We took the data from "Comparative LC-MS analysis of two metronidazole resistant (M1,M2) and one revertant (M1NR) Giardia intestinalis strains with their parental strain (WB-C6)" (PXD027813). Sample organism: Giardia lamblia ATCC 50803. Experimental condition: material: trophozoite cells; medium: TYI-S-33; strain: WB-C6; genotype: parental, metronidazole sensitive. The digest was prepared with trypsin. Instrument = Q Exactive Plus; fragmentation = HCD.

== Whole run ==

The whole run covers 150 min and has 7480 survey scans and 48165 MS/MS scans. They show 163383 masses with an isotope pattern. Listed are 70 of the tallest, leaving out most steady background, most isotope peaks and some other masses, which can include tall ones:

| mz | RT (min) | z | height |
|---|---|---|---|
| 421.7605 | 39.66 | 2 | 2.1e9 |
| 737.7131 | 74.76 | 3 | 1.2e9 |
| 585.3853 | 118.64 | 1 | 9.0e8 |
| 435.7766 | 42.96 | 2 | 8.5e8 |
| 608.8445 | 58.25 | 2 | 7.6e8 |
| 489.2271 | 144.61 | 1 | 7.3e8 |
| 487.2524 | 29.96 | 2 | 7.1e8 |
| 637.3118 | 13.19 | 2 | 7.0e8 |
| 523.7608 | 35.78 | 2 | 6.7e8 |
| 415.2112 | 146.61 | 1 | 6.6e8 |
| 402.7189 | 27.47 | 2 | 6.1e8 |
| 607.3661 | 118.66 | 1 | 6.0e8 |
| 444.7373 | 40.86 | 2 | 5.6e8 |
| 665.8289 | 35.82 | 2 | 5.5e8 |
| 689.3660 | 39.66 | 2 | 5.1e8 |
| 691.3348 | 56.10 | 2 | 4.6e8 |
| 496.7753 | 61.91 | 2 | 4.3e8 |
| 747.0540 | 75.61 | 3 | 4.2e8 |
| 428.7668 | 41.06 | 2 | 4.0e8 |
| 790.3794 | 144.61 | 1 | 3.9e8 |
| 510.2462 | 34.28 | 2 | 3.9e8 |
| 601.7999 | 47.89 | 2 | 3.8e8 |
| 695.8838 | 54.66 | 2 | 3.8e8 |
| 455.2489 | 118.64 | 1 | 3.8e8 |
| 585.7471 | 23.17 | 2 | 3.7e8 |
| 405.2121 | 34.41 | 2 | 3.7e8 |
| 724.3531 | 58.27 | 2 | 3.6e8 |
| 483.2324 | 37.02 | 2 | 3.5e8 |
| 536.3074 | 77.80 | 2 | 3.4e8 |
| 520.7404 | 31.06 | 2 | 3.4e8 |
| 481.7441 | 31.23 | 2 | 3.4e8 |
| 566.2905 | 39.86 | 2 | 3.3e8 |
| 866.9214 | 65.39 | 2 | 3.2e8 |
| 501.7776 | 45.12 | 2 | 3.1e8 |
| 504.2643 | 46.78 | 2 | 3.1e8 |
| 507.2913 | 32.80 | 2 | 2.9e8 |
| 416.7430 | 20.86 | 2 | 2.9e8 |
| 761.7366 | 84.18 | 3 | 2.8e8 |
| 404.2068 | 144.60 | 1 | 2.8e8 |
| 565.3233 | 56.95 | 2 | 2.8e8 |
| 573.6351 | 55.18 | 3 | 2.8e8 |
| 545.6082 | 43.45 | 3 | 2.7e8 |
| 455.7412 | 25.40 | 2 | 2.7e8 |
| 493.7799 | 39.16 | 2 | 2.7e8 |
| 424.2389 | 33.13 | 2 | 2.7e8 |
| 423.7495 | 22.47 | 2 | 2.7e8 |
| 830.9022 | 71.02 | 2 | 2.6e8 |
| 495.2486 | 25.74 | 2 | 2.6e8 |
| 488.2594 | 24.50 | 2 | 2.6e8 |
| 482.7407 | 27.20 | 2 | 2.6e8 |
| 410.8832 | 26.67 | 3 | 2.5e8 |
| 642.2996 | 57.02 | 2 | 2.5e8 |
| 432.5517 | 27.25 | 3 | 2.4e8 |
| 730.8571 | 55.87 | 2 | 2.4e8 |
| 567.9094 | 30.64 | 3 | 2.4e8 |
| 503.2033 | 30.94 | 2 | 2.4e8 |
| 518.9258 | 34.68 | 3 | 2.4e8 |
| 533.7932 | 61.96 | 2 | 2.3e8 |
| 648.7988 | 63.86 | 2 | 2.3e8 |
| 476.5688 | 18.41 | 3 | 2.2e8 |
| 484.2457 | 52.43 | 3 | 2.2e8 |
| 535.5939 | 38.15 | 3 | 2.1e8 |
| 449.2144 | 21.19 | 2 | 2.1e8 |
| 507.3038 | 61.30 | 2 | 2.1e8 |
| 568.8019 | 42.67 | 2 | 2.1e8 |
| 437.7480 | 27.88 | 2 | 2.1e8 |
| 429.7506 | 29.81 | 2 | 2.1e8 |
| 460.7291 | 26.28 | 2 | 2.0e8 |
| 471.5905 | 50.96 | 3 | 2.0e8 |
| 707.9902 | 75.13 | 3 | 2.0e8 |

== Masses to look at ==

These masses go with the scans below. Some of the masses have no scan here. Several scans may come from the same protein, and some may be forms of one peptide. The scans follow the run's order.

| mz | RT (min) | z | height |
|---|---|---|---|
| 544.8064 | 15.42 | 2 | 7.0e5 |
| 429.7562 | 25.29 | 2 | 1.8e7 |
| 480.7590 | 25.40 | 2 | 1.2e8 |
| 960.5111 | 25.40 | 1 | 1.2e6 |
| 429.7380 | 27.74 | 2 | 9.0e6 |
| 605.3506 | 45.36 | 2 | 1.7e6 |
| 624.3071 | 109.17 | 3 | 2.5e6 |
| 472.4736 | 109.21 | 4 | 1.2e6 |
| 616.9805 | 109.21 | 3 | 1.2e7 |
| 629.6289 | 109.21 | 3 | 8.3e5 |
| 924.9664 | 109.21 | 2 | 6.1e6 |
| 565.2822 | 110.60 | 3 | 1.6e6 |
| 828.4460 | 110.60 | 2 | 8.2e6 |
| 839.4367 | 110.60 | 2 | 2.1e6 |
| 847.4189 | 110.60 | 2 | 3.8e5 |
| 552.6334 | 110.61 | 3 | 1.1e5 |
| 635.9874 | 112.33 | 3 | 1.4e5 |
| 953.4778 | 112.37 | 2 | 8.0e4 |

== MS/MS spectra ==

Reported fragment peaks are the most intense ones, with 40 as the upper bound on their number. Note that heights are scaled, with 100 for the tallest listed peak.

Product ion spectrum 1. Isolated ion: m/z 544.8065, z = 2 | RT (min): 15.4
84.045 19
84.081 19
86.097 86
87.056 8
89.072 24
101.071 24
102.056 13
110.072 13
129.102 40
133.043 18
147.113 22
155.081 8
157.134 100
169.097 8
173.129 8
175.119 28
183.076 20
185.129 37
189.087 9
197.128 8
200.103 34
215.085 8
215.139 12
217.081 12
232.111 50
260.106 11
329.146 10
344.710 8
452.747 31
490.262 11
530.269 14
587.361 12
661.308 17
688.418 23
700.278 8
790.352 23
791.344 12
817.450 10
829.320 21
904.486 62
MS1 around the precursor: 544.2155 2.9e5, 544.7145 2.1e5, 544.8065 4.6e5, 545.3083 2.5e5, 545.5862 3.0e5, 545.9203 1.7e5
Candidate: AISETGNLRK
Chance of being right: 99%
Marked peaks:
* 157.134 = a(2)+
* 86.097 = immonium L/I
* 904.486 = y(8)+
* 129.102 = y(1)-H2O+
* 185.129 = b(2)+
* 452.747 = y(8)++
* 688.418 = y(6)+
* 147.113 = y(1)+
* 84.081 = immonium K-NH3
* 84.045 = immonium E-H2O
* 102.056 = immonium E
* 217.081 = internal SE
* 587.361 = y(5)+
* 817.450 = y(7)+
* 189.087 = internal SE-CO
* 87.056 = immonium N
* 344.710 = y(6)++

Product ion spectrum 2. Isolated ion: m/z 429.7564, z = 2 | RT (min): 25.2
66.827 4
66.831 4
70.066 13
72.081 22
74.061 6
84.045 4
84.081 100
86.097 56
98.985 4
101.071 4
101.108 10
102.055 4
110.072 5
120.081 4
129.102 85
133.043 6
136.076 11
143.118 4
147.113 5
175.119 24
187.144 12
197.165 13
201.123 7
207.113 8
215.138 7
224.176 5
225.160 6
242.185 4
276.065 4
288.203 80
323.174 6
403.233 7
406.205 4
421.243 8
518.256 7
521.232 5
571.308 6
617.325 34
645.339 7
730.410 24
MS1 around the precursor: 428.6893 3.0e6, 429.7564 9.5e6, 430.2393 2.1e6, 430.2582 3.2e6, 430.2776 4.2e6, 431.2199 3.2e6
Candidate: KLVDDIR
Chance of being right: 99%
Marked peaks:
* 84.081 = immonium K-NH3
* 288.203 = y(2)+
* 86.097 = immonium L/I
* 617.325 = y(5)+
* 730.410 = y(6)+
* 175.119 = y(1)+
* 72.081 = immonium V
* 101.108 = a(1)+
* 421.243 = p-NH3++
* 518.256 = y(4)+
* 403.233 = y(3)+
* 571.308 = b(5)+
* 225.160 = b(2)-NH3+
* 224.176 = b(2)-H2O+
* 242.185 = b(2)+

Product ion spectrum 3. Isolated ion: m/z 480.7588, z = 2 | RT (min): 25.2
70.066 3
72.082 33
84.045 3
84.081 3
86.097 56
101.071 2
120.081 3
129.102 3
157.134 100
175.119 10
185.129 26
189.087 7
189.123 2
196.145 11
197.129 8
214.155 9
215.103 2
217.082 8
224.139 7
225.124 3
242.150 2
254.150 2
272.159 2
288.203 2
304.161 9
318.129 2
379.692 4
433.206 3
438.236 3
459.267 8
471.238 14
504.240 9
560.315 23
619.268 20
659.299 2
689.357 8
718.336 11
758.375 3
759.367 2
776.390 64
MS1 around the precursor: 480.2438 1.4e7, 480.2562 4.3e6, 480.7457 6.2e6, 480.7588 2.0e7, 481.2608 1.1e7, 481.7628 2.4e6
Compared with scan 1, this peptide measures about 128.10 Da lighter. The peaks in common include that scan's b(2)+. Moved by the same mass: that scan's y(5)+ to 459.267 (y(4)+ here), y(6)+ to 560.315 (y(5)+ here), y(7)+ to 689.357 (y(6)+ here), y(8)+ to 776.390 (y(7)+ here).
Candidate: AISETGNLR
Chance of being right: 99%
Marked peaks:
* 157.134 = a(2)+
* 776.390 = y(7)+
* 86.097 = immonium L/I
* 185.129 = b(2)+
* 560.315 = y(5)+
* 175.119 = y(1)+
* 689.357 = y(6)+
* 217.082 = internal SE
* 459.267 = y(4)+
* 189.087 = internal SE-CO
* 379.692 = y(7)-H2O++
* 758.375 = y(7)-H2O+
* 84.045 = immonium E-H2O
* 759.367 = y(7)-NH3+
* 288.203 = y(2)+
* 272.159 = b(3)+
* 318.129 = internal SET
* 254.150 = b(3)-H2O+

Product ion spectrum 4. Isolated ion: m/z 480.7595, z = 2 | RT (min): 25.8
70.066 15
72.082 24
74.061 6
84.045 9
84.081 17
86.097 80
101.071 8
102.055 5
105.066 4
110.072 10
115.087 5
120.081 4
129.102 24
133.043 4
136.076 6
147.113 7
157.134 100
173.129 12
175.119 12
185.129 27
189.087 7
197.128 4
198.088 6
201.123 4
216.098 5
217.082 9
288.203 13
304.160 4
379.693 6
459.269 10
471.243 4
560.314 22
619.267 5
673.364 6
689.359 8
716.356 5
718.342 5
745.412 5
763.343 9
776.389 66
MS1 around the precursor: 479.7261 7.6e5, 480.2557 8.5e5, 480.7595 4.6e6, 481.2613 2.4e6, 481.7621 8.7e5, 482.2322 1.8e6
Same precursor as scan 3. The peaks in common include that scan's b(2)+, y(1)+, y(2)+, y(4)+, y(5)+, y(6)+ and y(7)+.
Candidate: AISETGNLR
Chance of being right: 99%
Marked peaks:
* 157.134 = a(2)+
* 86.097 = immonium L/I
* 776.389 = y(7)+
* 185.129 = b(2)+
* 560.314 = y(5)+
* 288.203 = y(2)+
* 173.129 = internal IS-CO
* 175.119 = y(1)+
* 459.269 = y(4)+
* 84.045 = immonium E-H2O
* 217.082 = internal SE
* 689.359 = y(6)+
* 189.087 = internal SE-CO
* 379.693 = y(7)-H2O++
* 74.061 = immonium T
* 102.055 = immonium E
* 201.123 = internal IS

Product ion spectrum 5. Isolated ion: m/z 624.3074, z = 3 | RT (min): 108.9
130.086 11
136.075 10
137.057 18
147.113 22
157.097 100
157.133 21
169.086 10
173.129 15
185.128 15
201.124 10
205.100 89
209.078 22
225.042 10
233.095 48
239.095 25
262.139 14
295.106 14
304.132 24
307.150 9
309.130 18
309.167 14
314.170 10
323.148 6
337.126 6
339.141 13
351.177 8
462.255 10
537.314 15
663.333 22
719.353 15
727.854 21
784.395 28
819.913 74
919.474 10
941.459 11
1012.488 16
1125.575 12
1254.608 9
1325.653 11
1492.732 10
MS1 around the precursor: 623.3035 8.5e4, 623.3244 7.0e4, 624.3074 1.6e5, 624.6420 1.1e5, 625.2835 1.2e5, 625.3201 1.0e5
Candidate: no reliable match

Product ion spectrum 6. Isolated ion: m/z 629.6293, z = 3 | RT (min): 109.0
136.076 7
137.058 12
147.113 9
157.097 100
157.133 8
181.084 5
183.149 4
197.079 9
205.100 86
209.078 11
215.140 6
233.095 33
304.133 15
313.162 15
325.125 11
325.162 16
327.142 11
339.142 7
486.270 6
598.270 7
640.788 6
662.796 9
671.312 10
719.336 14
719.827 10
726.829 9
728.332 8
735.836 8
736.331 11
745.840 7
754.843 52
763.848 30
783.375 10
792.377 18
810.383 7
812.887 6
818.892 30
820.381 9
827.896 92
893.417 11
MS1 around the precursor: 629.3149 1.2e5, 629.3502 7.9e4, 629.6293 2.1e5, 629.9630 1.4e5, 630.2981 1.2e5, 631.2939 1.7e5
Candidate: TMALEAEIASLQESLDK and a calcium ion in place of two protons (+37.947 Da), position not fixed by the fragments
Chance of being right: 30%
Marked peaks:
* 827.896 = y(15)++
* 205.100 = a(2)+
* 233.095 = b(2)+
* 818.892 = y(15)-H2O++
* 792.377 = y(14)++
* 304.133 = b(3)+
* 893.417 = y(16)++
* 736.331 = y(13)++ iso1
* 671.312 = y(12)++
* 783.375 = y(14)-H2O++
* 662.796 = y(12)-NH3++
* 147.113 = y(1)+
* 726.829 = y(13)-H2O++
* 735.836 = y(13)++

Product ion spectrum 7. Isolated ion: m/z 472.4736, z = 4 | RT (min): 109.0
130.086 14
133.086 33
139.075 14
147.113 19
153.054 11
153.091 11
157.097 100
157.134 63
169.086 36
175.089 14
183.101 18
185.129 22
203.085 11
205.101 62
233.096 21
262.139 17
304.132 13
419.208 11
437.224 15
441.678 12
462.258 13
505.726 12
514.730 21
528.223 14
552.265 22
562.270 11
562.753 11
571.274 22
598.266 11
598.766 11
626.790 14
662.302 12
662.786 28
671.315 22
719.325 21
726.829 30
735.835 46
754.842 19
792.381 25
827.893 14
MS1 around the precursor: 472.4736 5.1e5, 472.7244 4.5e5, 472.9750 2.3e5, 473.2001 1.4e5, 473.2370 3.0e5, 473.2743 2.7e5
Candidate: no peptide assigned

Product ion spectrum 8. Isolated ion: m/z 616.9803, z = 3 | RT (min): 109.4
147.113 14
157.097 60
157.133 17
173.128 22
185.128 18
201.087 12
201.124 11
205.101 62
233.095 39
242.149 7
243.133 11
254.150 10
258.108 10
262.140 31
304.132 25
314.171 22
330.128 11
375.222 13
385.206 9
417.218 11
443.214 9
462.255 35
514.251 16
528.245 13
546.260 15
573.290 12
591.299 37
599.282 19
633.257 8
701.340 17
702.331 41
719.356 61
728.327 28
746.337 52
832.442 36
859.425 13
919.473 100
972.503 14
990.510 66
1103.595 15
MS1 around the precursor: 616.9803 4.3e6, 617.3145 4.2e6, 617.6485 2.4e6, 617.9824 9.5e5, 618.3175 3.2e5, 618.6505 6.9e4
Candidate: TMALEAEIASLQESLDK
Chance of being right: 99%
Marked peaks:
* 919.473 = y(8)+
* 990.510 = y(9)+
* 205.101 = a(2)+
* 719.356 = y(6)+
* 746.337 = b(7)+
* 702.331 = y(6)-NH3+
* 233.095 = b(2)+
* 591.299 = y(5)+
* 832.442 = y(7)+
* 462.255 = y(4)+
* 262.140 = y(2)+
* 728.327 = b(7)-H2O+
* 304.132 = b(3)+
* 314.171 = internal ALE
* 173.128 = internal SL-CO
* 599.282 = b(6)-H2O+
* 185.128 = internal AL
* 157.133 = internal AL-CO
* 701.340 = y(6)-H2O+
* 546.260 = b(5)+
* 1103.595 = y(10)+
* 147.113 = y(1)+
* 972.503 = y(9)-H2O+
* 859.425 = b(8)+
* 375.222 = y(3)+
* 528.245 = b(5)-H2O+
* 573.290 = y(5)-H2O+
* 201.087 = internal EA
* 243.133 = internal LE
* 417.218 = b(4)+
* 201.124 = internal SL
* 330.128 = internal EAE
* 258.108 = internal QE
* 385.206 = internal ALEA
* 443.214 = internal LEAE
* 242.149 = internal LQ

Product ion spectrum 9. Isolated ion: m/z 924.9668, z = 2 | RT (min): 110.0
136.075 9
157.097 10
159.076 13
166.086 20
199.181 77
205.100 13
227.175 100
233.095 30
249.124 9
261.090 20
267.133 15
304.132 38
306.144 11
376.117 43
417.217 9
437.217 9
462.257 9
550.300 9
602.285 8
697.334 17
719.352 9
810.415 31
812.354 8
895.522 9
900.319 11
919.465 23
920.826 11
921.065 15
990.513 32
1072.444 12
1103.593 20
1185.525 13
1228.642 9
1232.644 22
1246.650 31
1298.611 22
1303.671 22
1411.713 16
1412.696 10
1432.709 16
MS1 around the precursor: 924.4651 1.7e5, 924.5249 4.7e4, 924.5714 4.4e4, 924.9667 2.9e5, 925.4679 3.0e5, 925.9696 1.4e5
Same neutral mass as scan 8, in a different charge state. Recurring here: that scan's b(2)+, b(3)+, b(4)+, y(4)+, y(6)+, y(8)+, y(9)+ and y(10)+.
Candidate: TMALEAEIASLQESLDK
Chance of being right: 99%
Marked peaks:
* 304.132 = b(3)+
* 990.513 = y(9)+
* 233.095 = b(2)+
* 919.465 = y(8)+
* 1232.644 = y(11)+
* 1303.671 = y(12)+
* 1103.593 = y(10)+
* 1432.709 = y(13)+
* 205.100 = a(2)+
* 462.257 = y(4)+
* 719.352 = y(6)+
* 417.217 = b(4)+

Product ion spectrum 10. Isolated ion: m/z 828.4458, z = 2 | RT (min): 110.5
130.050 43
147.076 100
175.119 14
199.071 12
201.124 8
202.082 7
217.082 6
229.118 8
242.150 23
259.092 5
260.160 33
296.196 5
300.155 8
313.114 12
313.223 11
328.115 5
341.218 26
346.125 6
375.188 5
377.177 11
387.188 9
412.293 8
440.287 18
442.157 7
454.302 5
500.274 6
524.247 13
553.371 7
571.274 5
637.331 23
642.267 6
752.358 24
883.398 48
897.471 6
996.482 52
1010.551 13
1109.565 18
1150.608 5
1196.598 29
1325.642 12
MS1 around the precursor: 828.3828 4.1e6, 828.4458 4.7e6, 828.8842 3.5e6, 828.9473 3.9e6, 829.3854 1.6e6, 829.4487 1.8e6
Candidate: AGIVVLDDNLSALDLQ
Chance of being right: 99%
Marked peaks:
* 147.076 = y(1)+
* 130.050 = y(1)-NH3+
* 260.160 = y(2)+
* 341.218 = b(4)+
* 242.150 = b(3)+
* 440.287 = b(5)+
* 1010.551 = b(10)+
* 313.223 = a(4)+
* 387.188 = internal SALD
* 412.293 = a(5)+
* 300.155 = internal ALD
* 201.124 = internal LS
* 229.118 = internal LD
* 553.371 = b(6)+
* 897.471 = b(9)+
* 375.188 = y(3)+
* 1150.608 = b(12)-H2O+
Likely interfering peptide: GGSEESLLMDLFSDR/2 at m/z 828.38, with y(1)+ 175.119, b(3)+ 202.082, y(3)+ 377.177, y(4)+ 524.247, y(5)+ 637.331, y(6)+ 752.358, y(7)+ 883.398, y(8)+ 996.482, y(9)+ 1109.565, y(10)+ 1196.598, y(11)+ 1325.642

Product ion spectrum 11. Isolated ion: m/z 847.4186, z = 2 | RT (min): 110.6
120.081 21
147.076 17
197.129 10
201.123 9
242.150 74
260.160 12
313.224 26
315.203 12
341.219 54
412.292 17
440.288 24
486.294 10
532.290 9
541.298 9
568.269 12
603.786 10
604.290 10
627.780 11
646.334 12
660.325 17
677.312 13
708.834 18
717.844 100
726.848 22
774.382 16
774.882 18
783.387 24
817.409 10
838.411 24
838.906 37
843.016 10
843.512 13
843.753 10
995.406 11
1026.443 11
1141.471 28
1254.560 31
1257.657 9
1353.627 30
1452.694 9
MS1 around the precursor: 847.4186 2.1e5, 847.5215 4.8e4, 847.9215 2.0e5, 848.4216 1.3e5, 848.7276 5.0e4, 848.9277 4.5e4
Compared with scan 10, the neutral mass is about 37.95 Da heavier. The peaks in common include that scan's b(3)+, b(4)+, b(5)+, y(1)+ and y(2)+.
Candidate: AGIVVLDDNLSALDLQ + a calcium ion in place of two protons (+37.947 Da) (site open)
Chance of being right: 90%
Marked peaks:
* 242.150 = b(3)+
* 341.219 = b(4)+
* 838.906 = p-NH3++
* 1254.560 = y(11)+
* 1353.627 = y(12)+
* 1141.471 = y(10)+
* 313.224 = a(4)+
* 838.411 = p-H2O++
* 440.288 = b(5)+
* 412.292 = a(5)+
* 147.076 = y(1)+
* 260.160 = y(2)+
* 1026.443 = y(9)+
* 541.298 = y(5)-H2O+
* 201.123 = internal LS
* 1452.694 = y(13)+

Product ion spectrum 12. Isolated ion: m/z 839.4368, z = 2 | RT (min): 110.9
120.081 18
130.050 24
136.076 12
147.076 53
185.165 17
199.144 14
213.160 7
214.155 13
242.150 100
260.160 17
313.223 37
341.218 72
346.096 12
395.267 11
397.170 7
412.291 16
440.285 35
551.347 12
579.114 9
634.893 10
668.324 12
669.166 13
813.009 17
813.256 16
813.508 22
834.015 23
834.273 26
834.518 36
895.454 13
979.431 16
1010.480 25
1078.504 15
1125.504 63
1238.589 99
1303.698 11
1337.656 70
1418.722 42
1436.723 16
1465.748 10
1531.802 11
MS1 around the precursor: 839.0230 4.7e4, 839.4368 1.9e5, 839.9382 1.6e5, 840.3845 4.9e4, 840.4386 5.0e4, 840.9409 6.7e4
Against scan 10, this peptide measures about 21.98 Da heavier. Recurring here: that scan's b(3)+, b(4)+, b(5)+, y(1)+ and y(2)+. Shifted by that mass: that scan's y(3)+ to 397.170.
Candidate: AGIVVLDDNLSALDLQ, carrying a sodium ion in place of a proton (+21.982 Da) at an undetermined site
Chance of being right: 90%
Marked peaks:
* 242.150 = b(3)+
* 1238.589 = y(11)+
* 341.218 = b(4)+
* 1337.656 = y(12)+
* 1125.504 = y(10)+
* 147.076 = y(1)+
* 1418.722 = b(14)+
* 313.223 = a(4)+
* 440.285 = b(5)+
* 1010.480 = y(9)+
* 130.050 = y(1)-NH3+
* 260.160 = y(2)+
* 185.165 = internal IV-CO
* 1436.723 = y(13)+
* 412.291 = a(5)+
* 199.144 = internal VV
* 895.454 = y(8)+
* 214.155 = a(3)+
* 668.324 = y(6)+
* 1531.802 = b(15)+
* 213.160 = internal IV
* 397.170 = y(3)+

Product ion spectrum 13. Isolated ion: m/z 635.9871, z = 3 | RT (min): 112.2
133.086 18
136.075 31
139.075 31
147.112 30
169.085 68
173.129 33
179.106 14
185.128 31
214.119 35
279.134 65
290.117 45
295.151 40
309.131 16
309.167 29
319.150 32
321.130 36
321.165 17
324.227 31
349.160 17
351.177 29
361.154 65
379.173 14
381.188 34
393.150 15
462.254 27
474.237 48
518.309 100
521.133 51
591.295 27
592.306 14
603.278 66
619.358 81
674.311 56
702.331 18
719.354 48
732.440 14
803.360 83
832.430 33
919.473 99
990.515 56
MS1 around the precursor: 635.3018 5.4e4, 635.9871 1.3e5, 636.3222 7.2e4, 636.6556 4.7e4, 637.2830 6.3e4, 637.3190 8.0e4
Compared with scan 8, the neutral mass is about 57.02 Da heavier. The peaks in common include scan 8's y(1)+, y(4)+, y(5)+, y(6)+, y(7)+, y(8)+ and y(9)+. Moved by the same mass: that scan's b(2)+ to 290.117, b(3)+ to 361.154, b(4)+ to 474.237, b(5)+ to 603.278, b(7)+ to 803.360.
Candidate: [Carbamidomethyl]-TMALEAEIASLQESLDK
Chance of being right: 70%
Marked peaks:
* 919.473 = y(8)+
* 803.360 = b(7)+
* 603.278 = b(5)+
* 361.154 = b(3)+
* 990.515 = y(9)+
* 674.311 = b(6)+
* 474.237 = b(4)+
* 719.354 = y(6)+
* 290.117 = b(2)+
* 832.430 = y(7)+
* 185.128 = internal AL
* 147.112 = y(1)+
* 351.177 = y(6)-H2O++
* 591.295 = y(5)+
* 462.254 = y(4)+
* 702.331 = y(6)-NH3+

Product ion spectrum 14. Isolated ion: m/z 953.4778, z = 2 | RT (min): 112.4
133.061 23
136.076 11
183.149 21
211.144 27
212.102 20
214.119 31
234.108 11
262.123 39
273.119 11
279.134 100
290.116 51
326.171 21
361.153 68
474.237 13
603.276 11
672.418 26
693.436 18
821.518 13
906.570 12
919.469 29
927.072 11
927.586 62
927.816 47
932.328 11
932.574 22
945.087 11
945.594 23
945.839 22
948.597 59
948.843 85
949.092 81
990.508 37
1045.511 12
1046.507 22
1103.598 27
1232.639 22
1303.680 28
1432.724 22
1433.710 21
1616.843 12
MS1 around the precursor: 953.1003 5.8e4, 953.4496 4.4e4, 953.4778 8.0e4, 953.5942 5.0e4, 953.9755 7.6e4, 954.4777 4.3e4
Candidate: TM[Carbamidomethyl]ALEAEIASLQESLDK
Chance of being right: 35%
Close rivals: [Carbamidomethyl]-TMALEAEIASLQESLDK [30%]
Localization is not certain.
Marked peaks (best match):
* 361.153 = b(3)+
* 290.116 = b(2)+
* 262.123 = a(2)+
* 990.508 = y(9)+
* 919.469 = y(8)+
* 1303.680 = y(12)+
* 1103.598 = y(10)+
* 1432.724 = y(13)+
* 1232.639 = y(11)+
* 474.237 = b(4)+
* 1616.843 = y(15)+
* 603.276 = b(5)+

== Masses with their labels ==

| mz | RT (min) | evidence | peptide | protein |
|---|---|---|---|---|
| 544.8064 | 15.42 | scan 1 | AISETGNLRK | Axoneme-associated protein GASP-180 (A0A644EY22) |
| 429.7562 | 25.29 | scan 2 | KLVDDIR | Axoneme-associated protein GASP-180 (A0A644EY22) |
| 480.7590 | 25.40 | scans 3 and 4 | AISETGNLR | Axoneme-associated protein GASP-180 (A0A644EY22) |
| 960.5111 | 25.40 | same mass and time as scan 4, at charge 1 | AISETGNLR | Axoneme-associated protein GASP-180 (A0A644EY22) |
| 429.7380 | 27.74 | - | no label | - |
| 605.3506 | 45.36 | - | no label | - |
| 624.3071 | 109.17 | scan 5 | no label | - |
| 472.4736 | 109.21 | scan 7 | no label | - |
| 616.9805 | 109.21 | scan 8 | TMALEAEIASLQESLDK | Axoneme-associated protein GASP-180 (A0A644EY22) |
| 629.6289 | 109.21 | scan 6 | TMALEAEIASLQESLDK plus a calcium ion in place of two protons (+37.947 Da), site not determined (only a guess) | Axoneme-associated protein GASP-180 (A0A644EY22), if the peptide is right |
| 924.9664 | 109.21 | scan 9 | TMALEAEIASLQESLDK | Axoneme-associated protein GASP-180 (A0A644EY22) |
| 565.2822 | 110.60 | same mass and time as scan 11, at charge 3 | AGIVVLDDNLSALDLQ with a calcium ion in place of two protons (+37.947 Da); the site is not settled | Axoneme-associated protein GASP-180 (A0A644EY22) |
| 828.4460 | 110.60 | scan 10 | AGIVVLDDNLSALDLQ | Axoneme-associated protein GASP-180 (A0A644EY22) |
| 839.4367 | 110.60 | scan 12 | AGIVVLDDNLSALDLQ and a sodium ion in place of a proton (+21.982 Da), position not fixed by the fragments | Axoneme-associated protein GASP-180 (A0A644EY22) |
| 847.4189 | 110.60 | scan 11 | AGIVVLDDNLSALDLQ plus a calcium ion in place of two protons (+37.947 Da), site not determined | Axoneme-associated protein GASP-180 (A0A644EY22) |
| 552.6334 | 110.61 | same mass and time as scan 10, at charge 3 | AGIVVLDDNLSALDLQ | Axoneme-associated protein GASP-180 (A0A644EY22) |
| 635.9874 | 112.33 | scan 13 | [Carbamidomethyl]-TMALEAEIASLQESLDK (uncertain) | Axoneme-associated protein GASP-180 (A0A644EY22), if the peptide is right |
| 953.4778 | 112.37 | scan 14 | TM[Carbamidomethyl]ALEAEIASLQESLDK (only a guess) | Axoneme-associated protein GASP-180 (A0A644EY22), if the peptide is right |

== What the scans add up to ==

- Scans 1, 2, 3, 4, 8, 9, 10, 11 and 12: 5 peptides of Axoneme-associated protein GASP-180 (GL50803_0061565, A0A644EY22). These scans cover residues 1558-1574, 1589-1598 and 1605-1627 of its 1627 residues. Scans 6, 13 and 14 may belong here too.